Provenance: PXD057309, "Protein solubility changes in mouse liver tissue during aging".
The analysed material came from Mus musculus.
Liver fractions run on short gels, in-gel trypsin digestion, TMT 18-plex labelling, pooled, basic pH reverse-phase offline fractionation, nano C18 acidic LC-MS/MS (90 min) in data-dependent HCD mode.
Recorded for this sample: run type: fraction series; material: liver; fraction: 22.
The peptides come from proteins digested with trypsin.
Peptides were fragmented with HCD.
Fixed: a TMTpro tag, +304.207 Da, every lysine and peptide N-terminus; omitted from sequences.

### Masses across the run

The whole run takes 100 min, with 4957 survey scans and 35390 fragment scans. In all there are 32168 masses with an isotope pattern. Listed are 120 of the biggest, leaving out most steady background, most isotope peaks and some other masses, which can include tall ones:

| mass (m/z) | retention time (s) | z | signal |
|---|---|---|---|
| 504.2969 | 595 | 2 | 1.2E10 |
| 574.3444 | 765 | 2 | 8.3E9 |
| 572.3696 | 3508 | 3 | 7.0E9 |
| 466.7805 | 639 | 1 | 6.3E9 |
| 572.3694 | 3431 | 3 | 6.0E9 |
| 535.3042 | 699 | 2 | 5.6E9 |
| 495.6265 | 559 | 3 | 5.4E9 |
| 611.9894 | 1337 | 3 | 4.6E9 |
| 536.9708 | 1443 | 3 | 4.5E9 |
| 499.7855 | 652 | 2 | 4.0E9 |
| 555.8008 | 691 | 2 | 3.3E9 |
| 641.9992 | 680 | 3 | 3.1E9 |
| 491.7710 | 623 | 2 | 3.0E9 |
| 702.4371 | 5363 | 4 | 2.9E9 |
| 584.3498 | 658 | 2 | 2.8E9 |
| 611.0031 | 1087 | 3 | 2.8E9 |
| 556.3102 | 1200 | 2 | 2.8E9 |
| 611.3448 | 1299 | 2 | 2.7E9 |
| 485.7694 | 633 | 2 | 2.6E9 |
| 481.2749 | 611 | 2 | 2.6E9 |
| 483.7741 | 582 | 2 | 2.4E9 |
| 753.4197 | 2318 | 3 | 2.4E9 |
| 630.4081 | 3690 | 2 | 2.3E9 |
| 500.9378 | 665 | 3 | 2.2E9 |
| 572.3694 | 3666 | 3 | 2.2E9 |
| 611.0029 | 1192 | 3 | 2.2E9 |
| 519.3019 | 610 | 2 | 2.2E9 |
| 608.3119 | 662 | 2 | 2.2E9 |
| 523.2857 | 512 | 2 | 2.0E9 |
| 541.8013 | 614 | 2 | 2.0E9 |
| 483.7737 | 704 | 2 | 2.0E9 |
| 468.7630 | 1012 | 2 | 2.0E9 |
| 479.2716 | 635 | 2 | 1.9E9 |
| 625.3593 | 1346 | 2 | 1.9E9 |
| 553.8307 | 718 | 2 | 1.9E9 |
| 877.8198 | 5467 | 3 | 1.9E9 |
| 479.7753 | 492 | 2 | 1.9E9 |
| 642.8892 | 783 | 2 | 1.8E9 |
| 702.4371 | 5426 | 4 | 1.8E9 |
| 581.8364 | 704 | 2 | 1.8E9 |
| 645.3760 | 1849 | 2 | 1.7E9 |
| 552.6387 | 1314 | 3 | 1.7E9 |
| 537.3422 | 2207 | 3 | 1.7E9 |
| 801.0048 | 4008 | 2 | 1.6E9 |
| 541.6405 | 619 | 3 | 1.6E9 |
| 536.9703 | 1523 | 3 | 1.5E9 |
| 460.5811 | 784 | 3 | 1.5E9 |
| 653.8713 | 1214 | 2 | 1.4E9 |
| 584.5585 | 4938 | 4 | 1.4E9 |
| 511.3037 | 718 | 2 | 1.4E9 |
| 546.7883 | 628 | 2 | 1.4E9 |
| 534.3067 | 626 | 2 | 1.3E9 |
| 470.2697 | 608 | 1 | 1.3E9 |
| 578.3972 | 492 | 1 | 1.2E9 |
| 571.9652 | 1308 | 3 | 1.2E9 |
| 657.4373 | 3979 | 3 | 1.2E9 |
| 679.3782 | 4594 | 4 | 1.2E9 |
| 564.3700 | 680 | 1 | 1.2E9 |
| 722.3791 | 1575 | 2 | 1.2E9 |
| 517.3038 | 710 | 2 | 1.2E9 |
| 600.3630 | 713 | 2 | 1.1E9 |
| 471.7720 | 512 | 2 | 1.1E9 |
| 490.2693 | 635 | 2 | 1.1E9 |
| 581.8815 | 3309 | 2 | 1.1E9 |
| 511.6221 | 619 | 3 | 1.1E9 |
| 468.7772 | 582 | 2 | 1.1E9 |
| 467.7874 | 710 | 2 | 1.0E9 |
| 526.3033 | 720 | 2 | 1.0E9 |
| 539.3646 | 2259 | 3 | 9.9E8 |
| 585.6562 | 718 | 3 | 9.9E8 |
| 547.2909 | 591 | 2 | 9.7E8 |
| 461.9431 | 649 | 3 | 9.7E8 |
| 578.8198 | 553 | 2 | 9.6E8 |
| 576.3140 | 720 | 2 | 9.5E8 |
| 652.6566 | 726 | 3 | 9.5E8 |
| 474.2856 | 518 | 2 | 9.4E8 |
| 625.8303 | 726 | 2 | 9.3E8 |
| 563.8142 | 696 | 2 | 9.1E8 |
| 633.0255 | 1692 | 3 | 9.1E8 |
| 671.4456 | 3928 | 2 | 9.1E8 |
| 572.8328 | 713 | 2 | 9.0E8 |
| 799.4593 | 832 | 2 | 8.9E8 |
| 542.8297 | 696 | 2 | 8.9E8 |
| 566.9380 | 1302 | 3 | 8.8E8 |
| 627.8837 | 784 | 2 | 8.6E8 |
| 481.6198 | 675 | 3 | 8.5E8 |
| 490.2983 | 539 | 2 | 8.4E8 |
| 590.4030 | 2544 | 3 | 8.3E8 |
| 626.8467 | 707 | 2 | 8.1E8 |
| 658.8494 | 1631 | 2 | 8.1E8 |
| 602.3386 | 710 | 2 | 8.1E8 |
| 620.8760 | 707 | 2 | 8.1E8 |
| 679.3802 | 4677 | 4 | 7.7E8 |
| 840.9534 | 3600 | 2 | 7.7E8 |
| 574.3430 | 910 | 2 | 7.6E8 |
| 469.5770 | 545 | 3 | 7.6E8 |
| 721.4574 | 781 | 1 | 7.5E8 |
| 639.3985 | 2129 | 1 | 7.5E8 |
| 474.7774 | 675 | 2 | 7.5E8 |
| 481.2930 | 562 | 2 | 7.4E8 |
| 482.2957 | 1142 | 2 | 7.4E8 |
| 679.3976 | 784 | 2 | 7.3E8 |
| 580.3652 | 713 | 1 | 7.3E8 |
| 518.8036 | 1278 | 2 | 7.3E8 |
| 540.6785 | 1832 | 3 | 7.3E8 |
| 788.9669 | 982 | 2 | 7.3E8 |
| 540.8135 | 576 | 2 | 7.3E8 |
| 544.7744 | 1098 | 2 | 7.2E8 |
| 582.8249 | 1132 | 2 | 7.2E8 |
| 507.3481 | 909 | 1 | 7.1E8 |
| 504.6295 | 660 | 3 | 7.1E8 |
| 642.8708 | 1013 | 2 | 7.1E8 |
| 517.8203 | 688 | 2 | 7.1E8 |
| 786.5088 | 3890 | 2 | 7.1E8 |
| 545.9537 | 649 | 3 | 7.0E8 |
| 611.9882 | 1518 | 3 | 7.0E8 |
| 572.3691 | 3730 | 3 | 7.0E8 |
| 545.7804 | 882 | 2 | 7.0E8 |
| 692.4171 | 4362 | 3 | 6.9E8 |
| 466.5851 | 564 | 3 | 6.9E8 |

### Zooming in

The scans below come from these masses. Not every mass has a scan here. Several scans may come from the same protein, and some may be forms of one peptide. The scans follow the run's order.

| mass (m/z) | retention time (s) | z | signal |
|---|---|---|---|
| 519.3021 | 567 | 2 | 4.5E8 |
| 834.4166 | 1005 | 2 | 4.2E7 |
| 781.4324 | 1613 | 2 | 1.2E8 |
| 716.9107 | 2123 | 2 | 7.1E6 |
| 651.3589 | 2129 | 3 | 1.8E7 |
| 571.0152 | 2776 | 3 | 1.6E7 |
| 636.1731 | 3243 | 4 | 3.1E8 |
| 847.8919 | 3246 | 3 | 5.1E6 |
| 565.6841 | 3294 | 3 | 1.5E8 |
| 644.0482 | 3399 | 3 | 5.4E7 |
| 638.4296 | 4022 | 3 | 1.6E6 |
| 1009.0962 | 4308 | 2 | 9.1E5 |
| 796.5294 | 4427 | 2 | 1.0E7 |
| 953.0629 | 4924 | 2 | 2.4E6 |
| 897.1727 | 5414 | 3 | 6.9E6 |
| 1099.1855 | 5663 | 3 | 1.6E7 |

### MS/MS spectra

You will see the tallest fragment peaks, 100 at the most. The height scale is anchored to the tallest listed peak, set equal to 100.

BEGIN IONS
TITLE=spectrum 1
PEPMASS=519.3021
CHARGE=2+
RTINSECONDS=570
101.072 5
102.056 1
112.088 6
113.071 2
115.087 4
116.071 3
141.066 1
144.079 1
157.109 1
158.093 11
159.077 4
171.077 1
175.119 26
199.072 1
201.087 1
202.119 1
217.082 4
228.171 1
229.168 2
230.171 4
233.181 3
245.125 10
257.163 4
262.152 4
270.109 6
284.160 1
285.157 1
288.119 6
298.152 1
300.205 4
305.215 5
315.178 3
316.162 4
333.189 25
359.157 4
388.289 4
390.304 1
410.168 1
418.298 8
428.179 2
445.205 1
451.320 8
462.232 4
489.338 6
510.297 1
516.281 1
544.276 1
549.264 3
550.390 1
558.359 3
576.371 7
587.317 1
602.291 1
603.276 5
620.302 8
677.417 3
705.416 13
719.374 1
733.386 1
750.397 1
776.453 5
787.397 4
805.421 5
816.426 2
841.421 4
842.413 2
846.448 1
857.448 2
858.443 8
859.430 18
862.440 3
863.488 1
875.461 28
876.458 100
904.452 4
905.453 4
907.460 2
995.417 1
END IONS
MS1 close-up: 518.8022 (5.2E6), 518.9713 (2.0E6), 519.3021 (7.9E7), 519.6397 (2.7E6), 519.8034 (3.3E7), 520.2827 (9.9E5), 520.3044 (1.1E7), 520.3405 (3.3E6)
Peak labels: 175.12 y1, 262.15 y2, 333.19 y3, 462.23 y4, 549.26 y5, 620.30 y6, 418.30 b1, 489.34 b2, 576.37 b3, 705.42 b4, 776.45 b5, 863.49 b6, 157.11 y1-18, 158.09 y1-17, 245.13 y2-17, 315.18 y3-18, 316.16 y3-17, 445.21 y4-17, 602.29 y6-18, 603.28 y6-17, 558.36 b3-18, 390.30 a1, 677.42 a4, 510.30 prec-18(2+), 270.11 ASE-18 internal, 288.12 ASE internal, 359.16 ASEA internal, 102.06 Imm-E, 112.09 Imm-R-17, 305.22 whole tag
Candidate: IASEASR (high, 99%)
Source protein: Histone H2B type 1-F/J/L (H2bc7, P10853) (or a close relative)

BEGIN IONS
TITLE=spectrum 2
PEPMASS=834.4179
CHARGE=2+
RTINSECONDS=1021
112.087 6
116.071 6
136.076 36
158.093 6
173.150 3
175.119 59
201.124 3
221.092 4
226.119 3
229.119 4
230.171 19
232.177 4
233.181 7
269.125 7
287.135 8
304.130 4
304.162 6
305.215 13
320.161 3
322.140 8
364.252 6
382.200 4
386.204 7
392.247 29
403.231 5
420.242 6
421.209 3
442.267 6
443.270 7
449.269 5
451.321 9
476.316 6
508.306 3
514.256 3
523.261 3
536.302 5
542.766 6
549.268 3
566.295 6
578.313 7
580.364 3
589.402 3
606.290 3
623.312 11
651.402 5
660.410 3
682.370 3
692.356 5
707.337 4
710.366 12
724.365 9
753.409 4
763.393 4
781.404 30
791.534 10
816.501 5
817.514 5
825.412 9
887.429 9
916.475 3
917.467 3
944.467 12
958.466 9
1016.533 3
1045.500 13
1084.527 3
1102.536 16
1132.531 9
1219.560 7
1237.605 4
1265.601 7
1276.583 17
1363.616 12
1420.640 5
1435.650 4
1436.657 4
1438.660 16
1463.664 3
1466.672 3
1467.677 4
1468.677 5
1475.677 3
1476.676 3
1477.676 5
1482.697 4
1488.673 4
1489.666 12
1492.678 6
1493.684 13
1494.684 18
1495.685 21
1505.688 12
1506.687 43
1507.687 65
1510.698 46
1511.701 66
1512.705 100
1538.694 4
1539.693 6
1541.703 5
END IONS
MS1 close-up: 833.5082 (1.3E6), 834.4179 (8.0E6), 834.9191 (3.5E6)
Peak labels: 175.12 y1, 304.16 y2, 403.23 y3, 566.30 y4, 623.31 y5, 724.37 y6, 887.43 y7, 958.47 y8, 1132.53 y10, 1219.56 y11, 1276.58 y12, 392.25 b1, 449.27 b2, 536.30 b3, 710.37 b5, 781.40 b6, 944.47 b7, 1102.54 b9, 1265.60 b10, 158.09 y1-17, 287.14 y2-17, 386.20 y3-17, 549.27 y4-17, 606.29 y5-17, 707.34 y6-17, 692.36 b5-18, 763.39 b6-18, 1084.53 b9-18, 364.25 a1, 508.31 a3, 682.37 a5, 753.41 a6, 916.48 a7, 1237.61 a10, 825.41 prec-18(2+), 304.13 SAY-18 internal, 320.16 GYV internal, 322.14 SAY internal, 421.21 TGYV internal, 112.09 Imm-R-17, 136.08 Imm-Y, 305.22 whole tag
Candidate: SGSSSAYTGYVER (high, 99%)
Source protein: Microsomal triglyceride transfer protein large subunit (Mttp, O08601)

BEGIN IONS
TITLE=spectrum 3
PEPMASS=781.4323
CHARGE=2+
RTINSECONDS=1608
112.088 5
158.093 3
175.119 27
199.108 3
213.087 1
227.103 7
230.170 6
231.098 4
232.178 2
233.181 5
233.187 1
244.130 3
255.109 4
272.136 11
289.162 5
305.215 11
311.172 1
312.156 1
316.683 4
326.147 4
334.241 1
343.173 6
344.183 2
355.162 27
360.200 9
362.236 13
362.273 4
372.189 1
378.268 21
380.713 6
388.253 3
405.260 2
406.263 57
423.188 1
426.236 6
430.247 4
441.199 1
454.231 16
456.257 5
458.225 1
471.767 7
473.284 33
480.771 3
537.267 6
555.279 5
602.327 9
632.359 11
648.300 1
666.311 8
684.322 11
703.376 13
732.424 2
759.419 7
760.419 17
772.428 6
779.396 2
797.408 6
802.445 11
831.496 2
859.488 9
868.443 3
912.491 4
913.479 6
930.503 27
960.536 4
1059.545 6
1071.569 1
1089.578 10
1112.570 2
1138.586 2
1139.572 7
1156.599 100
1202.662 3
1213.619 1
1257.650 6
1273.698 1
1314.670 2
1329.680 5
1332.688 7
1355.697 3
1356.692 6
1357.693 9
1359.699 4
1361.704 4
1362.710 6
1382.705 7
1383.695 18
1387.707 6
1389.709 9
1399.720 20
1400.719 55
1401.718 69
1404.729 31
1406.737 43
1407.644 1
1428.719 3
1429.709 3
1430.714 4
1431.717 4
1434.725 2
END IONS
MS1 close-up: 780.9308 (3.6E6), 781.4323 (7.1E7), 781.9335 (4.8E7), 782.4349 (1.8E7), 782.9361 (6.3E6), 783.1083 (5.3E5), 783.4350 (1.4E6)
Peak labels: 175.12 y1, 289.16 y2, 360.20 y3, 473.28 y4, 602.33 y5, 703.38 y6, 802.45 y7, 930.50 y8, 1059.55 y9, 1156.60 y10, 406.26 b1, 632.36 b3, 760.42 b4, 859.49 b5, 960.54 b6, 1089.58 b7, 1202.66 b8, 1273.70 b9, 158.09 y1-17, 272.14 y2-17, 343.17 y3-17, 456.26 y4-17, 912.49 y8-18, 913.48 y8-17, 1138.59 y10-18, 1139.57 y10-17, 1071.57 b7-18, 378.27 a1, 732.42 a4, 831.50 a5, 772.43 prec-18(2+), 199.11 PE-28 internal, 213.09 TE-18 internal, 227.10 PE internal, 231.10 TE internal, 344.18 TEI internal, 355.16 PEQ internal, 454.23 PEQV internal, 458.23 EQVT internal, 555.28 PEQVT internal, 684.32 PEQVTE internal, 112.09 Imm-R-17, 305.22 whole tag
Candidate: TPEQVTEIANR (high, 99%)
Source protein: Mitochondrial import inner membrane translocase subunit TIM50 (Timm50, Q9D880)

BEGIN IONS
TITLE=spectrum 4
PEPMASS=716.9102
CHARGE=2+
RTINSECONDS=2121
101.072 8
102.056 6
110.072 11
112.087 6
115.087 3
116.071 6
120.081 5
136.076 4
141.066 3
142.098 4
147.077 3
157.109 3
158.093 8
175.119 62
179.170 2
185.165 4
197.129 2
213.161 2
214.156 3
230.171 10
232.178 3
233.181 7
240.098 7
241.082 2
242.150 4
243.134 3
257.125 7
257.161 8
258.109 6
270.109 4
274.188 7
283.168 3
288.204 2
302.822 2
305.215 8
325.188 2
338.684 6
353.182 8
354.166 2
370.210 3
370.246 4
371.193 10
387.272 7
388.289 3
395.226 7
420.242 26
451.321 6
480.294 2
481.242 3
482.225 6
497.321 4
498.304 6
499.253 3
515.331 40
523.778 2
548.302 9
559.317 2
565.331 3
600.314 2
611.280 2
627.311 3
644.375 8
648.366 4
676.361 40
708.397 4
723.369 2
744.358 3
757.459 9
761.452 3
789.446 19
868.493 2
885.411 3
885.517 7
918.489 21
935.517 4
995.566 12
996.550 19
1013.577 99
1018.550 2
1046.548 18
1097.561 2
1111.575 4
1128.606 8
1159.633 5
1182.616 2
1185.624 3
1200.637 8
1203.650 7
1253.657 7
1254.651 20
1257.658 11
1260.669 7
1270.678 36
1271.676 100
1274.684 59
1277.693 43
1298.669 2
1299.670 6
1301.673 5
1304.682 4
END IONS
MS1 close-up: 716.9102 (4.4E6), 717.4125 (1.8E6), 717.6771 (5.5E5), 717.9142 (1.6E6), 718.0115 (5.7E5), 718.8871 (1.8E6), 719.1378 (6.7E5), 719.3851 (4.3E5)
Peak labels: 175.12 y1, 274.19 y2, 387.27 y3, 515.33 y4, 644.38 y5, 757.46 y6, 885.52 y7, 1013.58 y8, 420.24 b1, 548.30 b2, 676.36 b3, 789.45 b4, 918.49 b5, 1046.55 b6, 1159.63 b7, 157.11 y1-18, 158.09 y1-17, 257.16 y2-17, 370.25 y3-17, 497.32 y4-18, 498.30 y4-17, 868.49 y7-17, 995.57 y8-18, 996.55 y8-17, 648.37 a3, 761.45 a4, 1018.55 a6, 708.40 prec-17(2+), 185.17 LV-28 internal, 213.16 LV internal, 214.16 QI-28 internal, 240.10 EQ-18 internal, 242.15 QI internal, 243.13 IE internal, 257.13 QQ internal, 258.11 EQ internal, 353.18 QIE-18 internal, 370.21 QQI internal, 371.19 QIE internal, 499.25 QQIE internal, 101.07 Imm-Q, 102.06 Imm-E, 112.09 Imm-R-17, 305.22 whole tag
Candidate: DQQIEQLVR (high, 99%)
Source protein: Inactive rhomboid protein 2 (Rhbdf2, Q80WQ6)

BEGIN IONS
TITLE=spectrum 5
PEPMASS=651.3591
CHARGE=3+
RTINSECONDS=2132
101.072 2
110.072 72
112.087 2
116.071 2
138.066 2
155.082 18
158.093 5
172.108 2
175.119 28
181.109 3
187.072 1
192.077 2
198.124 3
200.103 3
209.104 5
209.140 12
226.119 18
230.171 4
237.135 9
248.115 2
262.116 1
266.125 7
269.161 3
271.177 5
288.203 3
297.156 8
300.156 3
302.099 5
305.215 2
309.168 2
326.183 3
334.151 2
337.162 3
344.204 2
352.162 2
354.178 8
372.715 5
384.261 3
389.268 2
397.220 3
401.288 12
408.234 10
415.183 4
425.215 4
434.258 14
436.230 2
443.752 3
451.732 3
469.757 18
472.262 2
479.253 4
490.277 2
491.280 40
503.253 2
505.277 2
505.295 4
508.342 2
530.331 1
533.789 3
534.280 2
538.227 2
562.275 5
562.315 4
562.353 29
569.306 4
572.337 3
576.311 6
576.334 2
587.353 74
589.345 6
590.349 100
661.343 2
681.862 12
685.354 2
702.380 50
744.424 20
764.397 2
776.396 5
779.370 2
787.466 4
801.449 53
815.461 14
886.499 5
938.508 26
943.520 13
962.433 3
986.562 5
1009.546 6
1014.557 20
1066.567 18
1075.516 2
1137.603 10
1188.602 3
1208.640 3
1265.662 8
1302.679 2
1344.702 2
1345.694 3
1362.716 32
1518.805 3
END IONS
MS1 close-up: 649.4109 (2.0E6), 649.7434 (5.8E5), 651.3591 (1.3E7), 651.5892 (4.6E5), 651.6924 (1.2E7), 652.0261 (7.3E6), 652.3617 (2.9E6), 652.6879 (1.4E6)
Peak labels: 175.12 y1, 288.20 y2, 401.29 y3, 530.33 y4, 587.35 y5, 702.38 y6, 801.45 y7, 938.51 y8, 469.76 y8(2+), 1009.55 y9, 505.28 y9(2+), 1066.57 y10, 533.79 y10(2+), 1137.60 y11, 569.31 y11(2+), 1208.64 y12, 1265.66 y13, 1362.72 y14, 681.86 y14(2+), 1518.81 y16, 434.26 b1, 491.28 b2, 590.35 b3, 744.42 b5, 815.46 b6, 886.50 b7, 943.52 b8, 1014.56 b9, 576.31 b10(2+), 776.40 b14(2+), 158.09 y1-17, 271.18 y2-17, 384.26 y3-17, 685.35 y6-17, 1344.70 y14-18, 1345.69 y14-17, 572.34 b3-18, 562.35 a3, 787.47 a6, 986.56 a9, 155.08 PG internal, 181.11 AH-28 internal, 187.07 GE internal, 200.10 GAA internal, 209.10 AH internal, 209.14 HV-28 internal, 226.12 PGA internal, 237.14 HV internal, 266.13 GAH internal, 297.16 PGAA internal, 300.16 GEL internal, 302.10 DGE internal, 337.16 AGAH internal, 352.16 HVD internal, 354.18 PGAAG internal, 415.18 DGEL internal, 425.22 PGAAGA internal, 110.07 Imm-H, 112.09 Imm-R-17, 305.22 whole tag
Candidate: EGVPGAAGAHVDGELLR (high, 99%)
Source protein: GRIP1-associated protein 1 (Gripap1, Q8VD04)

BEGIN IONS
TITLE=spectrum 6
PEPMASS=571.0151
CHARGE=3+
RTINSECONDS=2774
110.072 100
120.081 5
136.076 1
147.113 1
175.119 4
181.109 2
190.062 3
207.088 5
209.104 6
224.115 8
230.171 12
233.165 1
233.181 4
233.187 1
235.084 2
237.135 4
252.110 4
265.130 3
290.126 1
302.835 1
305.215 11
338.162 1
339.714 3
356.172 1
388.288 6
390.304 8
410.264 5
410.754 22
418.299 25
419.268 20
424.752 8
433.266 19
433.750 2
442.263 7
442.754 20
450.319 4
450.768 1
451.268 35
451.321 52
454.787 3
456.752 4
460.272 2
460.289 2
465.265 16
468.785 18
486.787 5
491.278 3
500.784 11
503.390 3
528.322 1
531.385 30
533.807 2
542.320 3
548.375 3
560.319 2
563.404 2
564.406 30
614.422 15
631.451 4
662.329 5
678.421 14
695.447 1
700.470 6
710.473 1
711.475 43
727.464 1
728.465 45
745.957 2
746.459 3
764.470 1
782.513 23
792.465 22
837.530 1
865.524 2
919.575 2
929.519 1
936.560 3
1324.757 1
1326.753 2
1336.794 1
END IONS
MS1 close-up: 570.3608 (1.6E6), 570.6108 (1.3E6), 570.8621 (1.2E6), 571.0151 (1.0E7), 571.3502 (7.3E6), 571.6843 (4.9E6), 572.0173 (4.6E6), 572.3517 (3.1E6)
Peak labels: 451.32 y1, 564.41 y2, 711.48 y3, 782.51 y4, 919.58 y5, 460.29 y5(2+), 418.30 b1, 531.39 b2, 678.42 b3, 792.47 b4, 929.52 b5, 465.27 b5(2+), 500.78 b6(2+), 614.42 b3-64, 728.47 b4-64, 865.52 b5-64, 456.75 b5-17(2+), 936.56 b6-64, 390.30 a1, 503.39 a2, 764.47 a4, 181.11 HA-28 internal, 209.10 HA internal, 224.12 NH-28 internal, 252.11 NH internal, 356.17 HAF internal, 110.07 Imm-H, 120.08 Imm-F, 305.22 whole tag
Candidate: LLM[Oxidation]NHAFIK (high, 99%)
Source protein: Dual specificity mitogen-activated protein kinase kinase 2 (Map2k2, Q63932)

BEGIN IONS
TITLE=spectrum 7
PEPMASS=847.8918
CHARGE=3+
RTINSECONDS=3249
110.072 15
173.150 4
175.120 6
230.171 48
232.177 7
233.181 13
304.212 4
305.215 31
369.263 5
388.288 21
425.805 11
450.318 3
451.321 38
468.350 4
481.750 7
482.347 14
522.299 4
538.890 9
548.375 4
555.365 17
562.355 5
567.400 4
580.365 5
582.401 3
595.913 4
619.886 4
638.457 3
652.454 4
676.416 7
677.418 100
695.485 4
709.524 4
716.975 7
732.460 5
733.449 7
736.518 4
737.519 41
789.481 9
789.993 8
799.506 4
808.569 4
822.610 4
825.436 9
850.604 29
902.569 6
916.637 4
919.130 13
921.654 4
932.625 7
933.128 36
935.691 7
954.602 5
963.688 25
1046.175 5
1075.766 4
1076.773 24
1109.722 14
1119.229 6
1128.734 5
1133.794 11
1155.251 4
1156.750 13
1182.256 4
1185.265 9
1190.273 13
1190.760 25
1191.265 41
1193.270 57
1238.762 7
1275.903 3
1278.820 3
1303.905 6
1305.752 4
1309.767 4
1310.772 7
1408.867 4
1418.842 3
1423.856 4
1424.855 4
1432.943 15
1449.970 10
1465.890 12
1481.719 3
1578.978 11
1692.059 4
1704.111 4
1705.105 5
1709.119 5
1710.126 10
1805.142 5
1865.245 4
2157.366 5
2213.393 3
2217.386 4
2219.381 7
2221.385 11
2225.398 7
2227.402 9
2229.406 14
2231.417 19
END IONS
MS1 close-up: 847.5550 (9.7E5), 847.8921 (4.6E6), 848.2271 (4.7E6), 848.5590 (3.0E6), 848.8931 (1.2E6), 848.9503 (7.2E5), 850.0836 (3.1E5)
Peak labels: 451.32 y1, 580.37 y2, 677.42 y3, 1109.72 y4, 555.37 y4(2+), 1238.76 y5, 619.89 y5(2+), 1408.87 y7, 1465.89 y8, 733.45 y8(2+), 1578.98 y9, 789.99 y9(2+), 1692.06 y10, 1805.14 y11, 737.52 b1, 369.26 b1(2+), 850.60 b2, 425.81 b2(2+), 963.69 b3, 482.35 b3(2+), 1076.77 b4, 538.89 b4(2+), 1133.79 b5, 567.40 b5(2+), 595.91 b6(2+), 1303.91 b7, 652.45 b7(2+), 1432.94 b8, 716.98 b8(2+), 1865.25 b9, 933.13 b9(2+), 1046.18 b11(2+), 562.36 y2-18, 709.52 a1, 822.61 a2, 935.69 a3, 1275.90 a7, 732.46 GLEK internal, 305.22 whole tag
Candidate: KLILGGLEKPEK (high, 99%)
Source protein: Microsomal triglyceride transfer protein large subunit (Mttp, O08601)

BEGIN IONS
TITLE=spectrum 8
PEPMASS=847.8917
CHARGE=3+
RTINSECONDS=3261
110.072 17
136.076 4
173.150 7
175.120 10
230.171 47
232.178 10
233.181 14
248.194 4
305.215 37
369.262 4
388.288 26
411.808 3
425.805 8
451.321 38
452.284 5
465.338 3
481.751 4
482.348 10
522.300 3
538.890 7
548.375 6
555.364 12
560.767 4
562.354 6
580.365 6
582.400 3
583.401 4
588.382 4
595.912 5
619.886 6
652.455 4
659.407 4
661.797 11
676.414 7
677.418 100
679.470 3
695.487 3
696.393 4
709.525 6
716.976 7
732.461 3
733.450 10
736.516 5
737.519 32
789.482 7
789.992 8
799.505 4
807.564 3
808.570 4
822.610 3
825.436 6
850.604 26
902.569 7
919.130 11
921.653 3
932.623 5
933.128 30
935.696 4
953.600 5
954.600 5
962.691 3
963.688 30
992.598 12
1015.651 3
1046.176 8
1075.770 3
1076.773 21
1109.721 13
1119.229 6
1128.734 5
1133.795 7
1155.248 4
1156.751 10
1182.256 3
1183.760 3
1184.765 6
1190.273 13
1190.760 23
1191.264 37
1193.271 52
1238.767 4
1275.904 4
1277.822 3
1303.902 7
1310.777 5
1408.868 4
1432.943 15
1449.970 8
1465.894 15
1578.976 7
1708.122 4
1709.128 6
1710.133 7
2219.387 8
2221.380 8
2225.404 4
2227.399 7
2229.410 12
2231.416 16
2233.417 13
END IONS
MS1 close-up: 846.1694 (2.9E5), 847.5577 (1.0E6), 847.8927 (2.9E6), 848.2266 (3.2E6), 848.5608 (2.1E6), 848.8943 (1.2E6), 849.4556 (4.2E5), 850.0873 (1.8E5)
Same precursor as scan 7 and at about the same time. Shared peaks include that scan's y4(2+), y5, y5(2+), y7, y8, y8(2+), y9 and y9(2+).
Peak labels: 451.32 y1, 580.37 y2, 677.42 y3, 1109.72 y4, 555.36 y4(2+), 1238.77 y5, 619.89 y5(2+), 1408.87 y7, 1465.89 y8, 733.45 y8(2+), 1578.98 y9, 789.99 y9(2+), 737.52 b1, 369.26 b1(2+), 850.60 b2, 425.81 b2(2+), 963.69 b3, 482.35 b3(2+), 1076.77 b4, 538.89 b4(2+), 1133.80 b5, 595.91 b6(2+), 1303.90 b7, 652.46 b7(2+), 1432.94 b8, 716.98 b8(2+), 933.13 b9(2+), 1046.18 b11(2+), 562.35 y2-18, 659.41 y3-18, 709.53 a1, 822.61 a2, 935.70 a3, 1275.90 a7, 732.46 GLEK internal, 305.22 whole tag
Candidate: KLILGGLEKPEK (high, 99%)
Source protein: Microsomal triglyceride transfer protein large subunit (Mttp, O08601)

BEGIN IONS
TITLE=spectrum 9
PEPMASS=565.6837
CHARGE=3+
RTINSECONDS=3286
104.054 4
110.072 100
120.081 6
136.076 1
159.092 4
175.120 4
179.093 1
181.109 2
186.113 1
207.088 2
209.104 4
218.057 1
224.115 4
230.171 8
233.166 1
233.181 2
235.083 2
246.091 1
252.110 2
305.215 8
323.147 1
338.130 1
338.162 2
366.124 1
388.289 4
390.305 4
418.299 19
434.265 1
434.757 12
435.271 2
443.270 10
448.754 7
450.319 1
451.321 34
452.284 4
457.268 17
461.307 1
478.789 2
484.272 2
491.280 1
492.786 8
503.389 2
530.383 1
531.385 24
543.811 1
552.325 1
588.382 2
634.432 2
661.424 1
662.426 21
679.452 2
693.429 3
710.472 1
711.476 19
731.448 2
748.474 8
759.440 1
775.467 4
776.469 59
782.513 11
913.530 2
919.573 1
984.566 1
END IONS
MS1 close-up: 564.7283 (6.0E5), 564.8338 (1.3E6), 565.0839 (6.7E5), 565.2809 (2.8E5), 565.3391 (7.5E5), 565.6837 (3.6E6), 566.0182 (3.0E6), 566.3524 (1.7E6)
Compared with scan 6, this peptide measures about 15.99 Da lighter. The peaks in common include scan 6's b1, b2, y1, y3, y4 and y5. Moved by the same mass, divided by the ion's charge: that scan's b3 to 662.43, b4 to 776.47, b5 to 913.53, b5(2+) to 457.27, b6(2+) to 492.79.
Peak labels: 451.32 y1, 711.48 y3, 782.51 y4, 919.57 y5, 418.30 b1, 531.39 b2, 662.43 b3, 776.47 b4, 913.53 b5, 457.27 b5(2+), 984.57 b6, 492.79 b6(2+), 759.44 b4-17, 448.75 b5-17(2+), 484.27 b6-17(2+), 390.31 a1, 503.39 a2, 634.43 a3, 748.47 a4, 181.11 HA-28 internal, 209.10 HA internal, 224.12 NH-28 internal, 246.09 MN internal, 252.11 NH internal, 323.15 NHA internal, 104.05 Imm-M, 110.07 Imm-H, 120.08 Imm-F, 305.22 whole tag
Candidate: LLMNHAFIK (high, 99%)
Source protein: Dual specificity mitogen-activated protein kinase kinase 2 (Map2k2, Q63932)

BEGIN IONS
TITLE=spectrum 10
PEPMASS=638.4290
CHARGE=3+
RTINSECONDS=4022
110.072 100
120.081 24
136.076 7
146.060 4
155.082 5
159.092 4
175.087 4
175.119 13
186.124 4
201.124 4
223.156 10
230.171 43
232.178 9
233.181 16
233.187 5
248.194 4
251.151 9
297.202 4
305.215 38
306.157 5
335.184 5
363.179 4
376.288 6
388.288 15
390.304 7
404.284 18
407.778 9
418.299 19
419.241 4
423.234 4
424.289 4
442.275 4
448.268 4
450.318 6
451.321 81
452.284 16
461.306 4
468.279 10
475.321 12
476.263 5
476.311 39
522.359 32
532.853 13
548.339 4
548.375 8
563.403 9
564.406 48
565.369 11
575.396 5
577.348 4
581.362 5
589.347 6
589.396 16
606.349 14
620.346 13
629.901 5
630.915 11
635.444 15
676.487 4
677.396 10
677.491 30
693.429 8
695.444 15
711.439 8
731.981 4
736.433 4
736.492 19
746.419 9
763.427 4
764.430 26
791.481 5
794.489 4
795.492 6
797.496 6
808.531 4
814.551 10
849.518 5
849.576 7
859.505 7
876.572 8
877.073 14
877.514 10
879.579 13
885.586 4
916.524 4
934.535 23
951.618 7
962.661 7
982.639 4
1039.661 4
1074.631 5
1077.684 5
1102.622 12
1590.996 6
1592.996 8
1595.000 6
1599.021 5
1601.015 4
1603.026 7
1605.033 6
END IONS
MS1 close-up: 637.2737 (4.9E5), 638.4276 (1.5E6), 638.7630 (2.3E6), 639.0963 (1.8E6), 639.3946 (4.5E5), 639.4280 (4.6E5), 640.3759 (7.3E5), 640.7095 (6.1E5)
Peak labels: 451.32 y1, 522.36 y2, 635.44 y3, 736.49 y4, 849.58 y5, 962.66 y6, 1077.68 y7, 404.28 b1, 951.62 b3, 476.31 b3(2+), 532.85 b4(2+), 589.40 b5(2+), 731.98 b8(2+), 630.92 b6-18(2+), 376.29 a1, 305.22 whole tag
Candidate: VKDLLTLAK (high, 99%)
Source protein: Cytospin-A (Specc1l, Q2KN98)

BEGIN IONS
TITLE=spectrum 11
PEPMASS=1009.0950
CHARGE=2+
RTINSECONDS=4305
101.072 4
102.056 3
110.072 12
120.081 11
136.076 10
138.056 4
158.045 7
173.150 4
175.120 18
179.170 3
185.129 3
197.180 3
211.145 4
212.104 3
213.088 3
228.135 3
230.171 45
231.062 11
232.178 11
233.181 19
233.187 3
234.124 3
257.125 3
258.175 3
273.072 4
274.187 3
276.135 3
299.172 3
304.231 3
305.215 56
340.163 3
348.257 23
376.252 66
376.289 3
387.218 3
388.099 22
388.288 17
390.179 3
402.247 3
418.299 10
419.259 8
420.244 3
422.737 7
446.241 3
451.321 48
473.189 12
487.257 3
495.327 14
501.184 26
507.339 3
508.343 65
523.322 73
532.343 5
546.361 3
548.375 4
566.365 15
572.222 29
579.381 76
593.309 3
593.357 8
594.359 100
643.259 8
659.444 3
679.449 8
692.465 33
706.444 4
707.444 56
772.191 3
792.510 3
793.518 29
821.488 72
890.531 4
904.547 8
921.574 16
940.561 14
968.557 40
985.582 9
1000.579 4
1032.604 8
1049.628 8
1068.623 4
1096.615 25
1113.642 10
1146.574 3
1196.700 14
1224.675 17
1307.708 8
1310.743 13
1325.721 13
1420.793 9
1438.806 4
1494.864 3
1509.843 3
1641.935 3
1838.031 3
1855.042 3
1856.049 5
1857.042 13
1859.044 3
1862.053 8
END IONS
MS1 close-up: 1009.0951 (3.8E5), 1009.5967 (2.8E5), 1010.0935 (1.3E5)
Peak labels: 451.32 y1, 508.34 y2, 579.38 y3, 692.47 y4, 793.52 y5, 921.57 y6, 1049.63 y7, 1196.70 y8, 1310.74 y9, 1494.86 y11, 1641.94 y12, 376.25 b1, 523.32 b2, 594.36 b3, 707.44 b4, 821.49 b5, 968.56 b6, 1096.62 b7, 1224.68 b8, 1325.72 b9, 1438.81 b10, 1509.84 b11, 904.55 y6-17, 1032.60 y7-17, 1307.71 b9-18, 1420.79 b10-18, 348.26 a1, 495.33 a2, 566.37 a3, 679.45 a4, 940.56 a6, 1068.62 a7, 1000.58 prec-17(2+), 185.13 AL internal, 228.14 LN internal, 257.13 QQ internal, 276.14 FQ internal, 299.17 ALN internal, 390.18 NFQ internal, 446.24 FALN internal, 101.07 Imm-Q, 120.08 Imm-F, 305.22 whole tag
Candidate: AFALNFQQTIAGK (high, 99%)
Source protein: Microsomal triglyceride transfer protein large subunit (Mttp, O08601)

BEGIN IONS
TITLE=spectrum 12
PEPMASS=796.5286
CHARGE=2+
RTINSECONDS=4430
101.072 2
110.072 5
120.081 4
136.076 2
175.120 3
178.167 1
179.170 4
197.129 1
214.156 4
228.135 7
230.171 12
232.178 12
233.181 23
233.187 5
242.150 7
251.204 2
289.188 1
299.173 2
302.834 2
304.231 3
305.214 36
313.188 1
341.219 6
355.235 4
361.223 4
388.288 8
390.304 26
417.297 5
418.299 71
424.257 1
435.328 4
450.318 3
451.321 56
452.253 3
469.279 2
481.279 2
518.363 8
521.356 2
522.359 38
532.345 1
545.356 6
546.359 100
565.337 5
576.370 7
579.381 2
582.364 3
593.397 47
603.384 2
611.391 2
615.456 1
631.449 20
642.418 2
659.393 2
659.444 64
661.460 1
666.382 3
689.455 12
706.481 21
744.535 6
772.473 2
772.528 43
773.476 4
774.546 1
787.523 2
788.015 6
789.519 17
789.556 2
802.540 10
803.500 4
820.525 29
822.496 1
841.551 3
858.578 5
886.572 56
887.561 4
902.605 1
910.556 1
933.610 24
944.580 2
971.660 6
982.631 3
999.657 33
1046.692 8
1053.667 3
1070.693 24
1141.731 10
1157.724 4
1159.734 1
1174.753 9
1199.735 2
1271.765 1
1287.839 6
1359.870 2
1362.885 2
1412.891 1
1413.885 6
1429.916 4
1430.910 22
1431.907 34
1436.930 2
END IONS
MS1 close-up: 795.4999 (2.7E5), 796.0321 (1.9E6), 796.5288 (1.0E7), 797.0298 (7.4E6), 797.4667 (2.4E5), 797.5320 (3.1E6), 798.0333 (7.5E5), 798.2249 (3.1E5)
Peak labels: 451.32 y1, 522.36 y2, 593.40 y3, 706.48 y4, 820.53 y5, 933.61 y6, 1046.69 y7, 1174.75 y8, 418.30 b1, 546.36 b2, 659.44 b3, 772.53 b4, 886.57 b5, 999.66 b6, 1070.69 b7, 1141.73 b8, 576.37 y3-17, 689.46 y4-17, 803.50 y5-17, 1157.72 y8-17, 642.42 b3-17, 982.63 b6-17, 1053.67 b7-17, 390.30 a1, 518.36 a2, 631.45 a3, 744.54 a4, 858.58 a5, 971.66 a6, 787.52 prec-18(2+), 788.02 prec-17(2+), 214.16 QI-28 internal, 228.14 LN internal, 242.15 QI internal, 299.17 NLA internal, 341.22 ILN internal, 355.24 QIL internal, 469.28 QILN internal, 101.07 Imm-Q, 305.21 whole tag
Candidate: LQILNLAAK (high, 99%)
Source protein: AP-3 complex subunit beta-1 (Ap3b1, Q9Z1T1)

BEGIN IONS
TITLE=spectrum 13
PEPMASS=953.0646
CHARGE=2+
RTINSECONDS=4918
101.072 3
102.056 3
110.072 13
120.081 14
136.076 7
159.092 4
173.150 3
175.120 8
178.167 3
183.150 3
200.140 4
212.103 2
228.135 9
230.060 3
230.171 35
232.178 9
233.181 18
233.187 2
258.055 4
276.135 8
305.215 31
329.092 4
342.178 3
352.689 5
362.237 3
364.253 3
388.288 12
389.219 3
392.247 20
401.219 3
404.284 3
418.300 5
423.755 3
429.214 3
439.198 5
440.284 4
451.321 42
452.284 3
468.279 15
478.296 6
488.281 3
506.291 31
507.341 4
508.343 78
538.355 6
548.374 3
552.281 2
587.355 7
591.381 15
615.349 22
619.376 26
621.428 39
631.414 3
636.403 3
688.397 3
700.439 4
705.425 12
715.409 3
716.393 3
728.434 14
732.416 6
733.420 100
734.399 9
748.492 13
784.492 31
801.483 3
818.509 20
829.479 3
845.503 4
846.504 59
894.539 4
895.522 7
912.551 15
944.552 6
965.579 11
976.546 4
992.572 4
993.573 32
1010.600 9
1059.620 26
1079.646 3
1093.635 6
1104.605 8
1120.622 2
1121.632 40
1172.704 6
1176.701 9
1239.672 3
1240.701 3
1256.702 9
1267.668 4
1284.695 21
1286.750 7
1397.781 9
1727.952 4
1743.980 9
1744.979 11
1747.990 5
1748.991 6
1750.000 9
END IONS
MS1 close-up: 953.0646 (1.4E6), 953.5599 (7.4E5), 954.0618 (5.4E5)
Peak labels: 451.32 y1, 508.34 y2, 621.43 y3, 784.49 y4, 912.55 y5, 1059.62 y6, 1172.70 y7, 1286.75 y8, 392.25 b1, 506.29 b2, 619.38 b3, 733.42 b4, 846.50 b5, 993.57 b6, 1121.63 b7, 1284.70 b8, 1397.78 b9, 895.52 y5-17, 488.28 b2-18, 715.41 b4-18, 716.39 b4-17, 829.48 b5-17, 976.55 b6-17, 1104.61 b7-17, 1267.67 b8-17, 364.25 a1, 478.30 a2, 591.38 a3, 705.43 a4, 818.51 a5, 965.58 a6, 1093.64 a7, 1256.70 a8, 944.55 prec-17(2+), 200.14 NL-28 internal, 228.14 NL internal, 276.14 FQ internal, 342.18 NLN internal, 389.22 IFQ internal, 439.20 FQY internal, 552.28 IFQY internal, 101.07 Imm-Q, 120.08 Imm-F, 136.08 Imm-Y, 305.22 whole tag
Candidate: SNLNIFQYIGK (high, 99%)
Source protein: Microsomal triglyceride transfer protein large subunit (Mttp, O08601)

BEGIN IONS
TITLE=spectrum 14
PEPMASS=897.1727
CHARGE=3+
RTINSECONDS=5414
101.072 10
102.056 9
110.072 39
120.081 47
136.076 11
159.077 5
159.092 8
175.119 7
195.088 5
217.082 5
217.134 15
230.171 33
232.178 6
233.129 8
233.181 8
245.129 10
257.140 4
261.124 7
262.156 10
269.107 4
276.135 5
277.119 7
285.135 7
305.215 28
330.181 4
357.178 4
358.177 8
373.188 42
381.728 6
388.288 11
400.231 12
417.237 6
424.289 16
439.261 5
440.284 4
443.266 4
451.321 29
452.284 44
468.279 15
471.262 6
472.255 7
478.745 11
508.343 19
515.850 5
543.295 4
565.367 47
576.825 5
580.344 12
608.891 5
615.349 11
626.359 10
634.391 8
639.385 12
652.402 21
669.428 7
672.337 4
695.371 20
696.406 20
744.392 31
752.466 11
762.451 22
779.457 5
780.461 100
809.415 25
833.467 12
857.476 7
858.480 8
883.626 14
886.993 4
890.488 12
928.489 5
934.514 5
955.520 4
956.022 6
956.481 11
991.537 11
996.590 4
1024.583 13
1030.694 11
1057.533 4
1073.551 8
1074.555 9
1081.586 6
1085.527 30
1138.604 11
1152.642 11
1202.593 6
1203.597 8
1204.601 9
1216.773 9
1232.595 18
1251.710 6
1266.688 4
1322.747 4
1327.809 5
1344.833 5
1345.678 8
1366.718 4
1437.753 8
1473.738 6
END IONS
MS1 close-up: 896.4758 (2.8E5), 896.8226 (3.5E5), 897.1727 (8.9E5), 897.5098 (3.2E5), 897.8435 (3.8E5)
Peak labels: 451.32 y1, 883.63 y2, 1030.69 y3, 515.85 y3(2+), 1216.77 y4, 608.89 y4(2+), 1344.83 y5, 452.28 b1, 580.34 b2, 695.37 b3, 809.42 b4, 956.48 b5, 1085.53 b6, 1232.60 b7, 1345.68 b8, 1473.74 b9, 1327.81 y5-17, 424.29 a1, 928.49 a5, 1057.53 a6, 1204.60 a7, 101.07 Imm-Q, 102.06 Imm-E, 120.08 Imm-F, 159.09 Imm-W, 305.22 whole tag
Candidate: FQDNFEFIQWFKK (high, 99%)
Source protein: Microtubule-associated protein RP/EB family member 3 (Mapre3, Q6PER3)

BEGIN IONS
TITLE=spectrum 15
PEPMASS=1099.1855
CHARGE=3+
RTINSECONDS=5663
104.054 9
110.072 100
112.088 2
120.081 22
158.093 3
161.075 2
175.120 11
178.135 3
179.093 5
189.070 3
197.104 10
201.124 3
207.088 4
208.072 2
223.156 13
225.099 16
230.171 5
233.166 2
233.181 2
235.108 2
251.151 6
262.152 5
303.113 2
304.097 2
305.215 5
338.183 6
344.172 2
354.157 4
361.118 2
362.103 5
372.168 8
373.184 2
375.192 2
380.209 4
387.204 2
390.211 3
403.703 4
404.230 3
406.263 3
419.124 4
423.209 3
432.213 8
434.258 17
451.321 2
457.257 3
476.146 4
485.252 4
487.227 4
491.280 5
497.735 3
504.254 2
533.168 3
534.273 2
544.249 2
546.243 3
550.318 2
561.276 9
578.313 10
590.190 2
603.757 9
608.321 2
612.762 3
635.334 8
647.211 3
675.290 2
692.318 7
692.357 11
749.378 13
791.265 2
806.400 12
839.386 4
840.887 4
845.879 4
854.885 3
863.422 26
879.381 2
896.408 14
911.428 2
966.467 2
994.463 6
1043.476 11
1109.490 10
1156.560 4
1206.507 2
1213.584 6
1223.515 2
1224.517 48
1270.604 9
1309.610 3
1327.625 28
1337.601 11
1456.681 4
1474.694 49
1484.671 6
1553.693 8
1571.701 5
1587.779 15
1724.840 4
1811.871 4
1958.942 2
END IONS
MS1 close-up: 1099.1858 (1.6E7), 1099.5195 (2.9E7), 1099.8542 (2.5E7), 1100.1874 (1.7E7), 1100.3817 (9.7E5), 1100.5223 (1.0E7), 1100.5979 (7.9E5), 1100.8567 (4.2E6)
Peak labels: 175.12 y1, 262.15 y2, 390.21 y3, 504.25 y4, 561.28 y5, 692.32 y6, 839.39 y7, 896.41 y8, 1043.48 y9, 1156.56 y10, 1213.58 y11, 1270.60 y12, 1327.63 y13, 1474.69 y14, 1587.78 y15, 1724.84 y16, 1811.87 y17, 1958.94 y18, 434.26 b1, 491.28 b2, 578.31 b3, 635.33 b4, 692.36 b5, 749.38 b6, 806.40 b7, 863.42 b8, 994.46 b9, 1109.49 b10, 1224.52 b11, 1337.60 b12, 1484.67 b13, 1571.70 b14, 854.89 b15(2+), 911.43 b16(2+), 158.09 y1-17, 373.18 y3-17, 487.23 y4-17, 544.25 y5-17, 675.29 y6-17, 879.38 y8-17, 1309.61 y13-18, 1456.68 y14-18, 1206.51 b11-18, 1553.69 b14-18, 845.88 b15-18(2+), 406.26 a1, 550.32 a3, 966.47 a9, 161.08 GM-28 internal, 189.07 GM internal, 197.10 SH-28 internal, 207.09 SH-18 internal, 223.16 HI-28 internal, 225.10 SH internal, 235.11 FS internal, 251.15 HI internal, 303.11 MGN internal, 304.10 GMD internal, 338.18 SHI internal, 354.16 FSH-18 internal, 361.12 GGMD internal, 362.10 MDD internal, 372.17 FSH internal, 419.12 GMDD internal, 485.25 IFSH internal, 104.05 Imm-M, 110.07 Imm-H, 112.09 Imm-R-17, 120.08 Imm-F, 305.22 whole tag
Candidate: EGSGGGGGMDDIFSHIFGGGLFGFMGNQSR (high, 99%)
Source protein: DnaJ homolog subfamily A member 2 (Dnaja2, Q9QYJ0)

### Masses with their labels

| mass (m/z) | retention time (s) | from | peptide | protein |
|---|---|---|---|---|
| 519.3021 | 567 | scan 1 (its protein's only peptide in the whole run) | IASEASR | H2bc7 (or a close relative) (rests on one peptide) |
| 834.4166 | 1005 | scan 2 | SGSSSAYTGYVER | Mttp |
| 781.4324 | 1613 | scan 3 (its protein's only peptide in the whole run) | TPEQVTEIANR | Timm50 (rests on one peptide) |
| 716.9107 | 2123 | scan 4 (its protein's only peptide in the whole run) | DQQIEQLVR | Rhbdf2 (rests on one peptide) |
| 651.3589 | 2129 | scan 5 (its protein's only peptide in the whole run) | EGVPGAAGAHVDGELLR | Gripap1 (rests on one peptide) |
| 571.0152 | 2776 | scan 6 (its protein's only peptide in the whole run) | LLM[Oxidation]NHAFIK | Map2k2 (rests on one peptide) |
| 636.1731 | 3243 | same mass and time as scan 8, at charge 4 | KLILGGLEKPEK | Mttp |
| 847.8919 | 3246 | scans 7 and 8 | KLILGGLEKPEK | Mttp |
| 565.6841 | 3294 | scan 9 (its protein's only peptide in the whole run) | LLMNHAFIK | Map2k2 (rests on one peptide) |
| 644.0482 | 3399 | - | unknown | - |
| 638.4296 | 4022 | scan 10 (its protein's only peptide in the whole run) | VKDLLTLAK | Specc1l (rests on one peptide) |
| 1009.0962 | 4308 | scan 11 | AFALNFQQTIAGK | Mttp |
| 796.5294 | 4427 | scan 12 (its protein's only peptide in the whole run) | LQILNLAAK | Ap3b1 (rests on one peptide) |
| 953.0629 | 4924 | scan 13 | SNLNIFQYIGK | Mttp |
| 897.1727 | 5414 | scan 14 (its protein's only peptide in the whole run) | FQDNFEFIQWFKK | Mapre3 (rests on one peptide) |
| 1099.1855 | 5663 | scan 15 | EGSGGGGGMDDIFSHIFGGGLFGFMGNQSR | Dnaja2 |

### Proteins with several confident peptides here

- Scans 2, 7, 8, 11 and 13: 4 peptides of Microsomal triglyceride transfer protein large subunit (Mttp, O08601). These scans cover residues 237-249, 455-466, 610-622 and 645-655 of its 894 residues.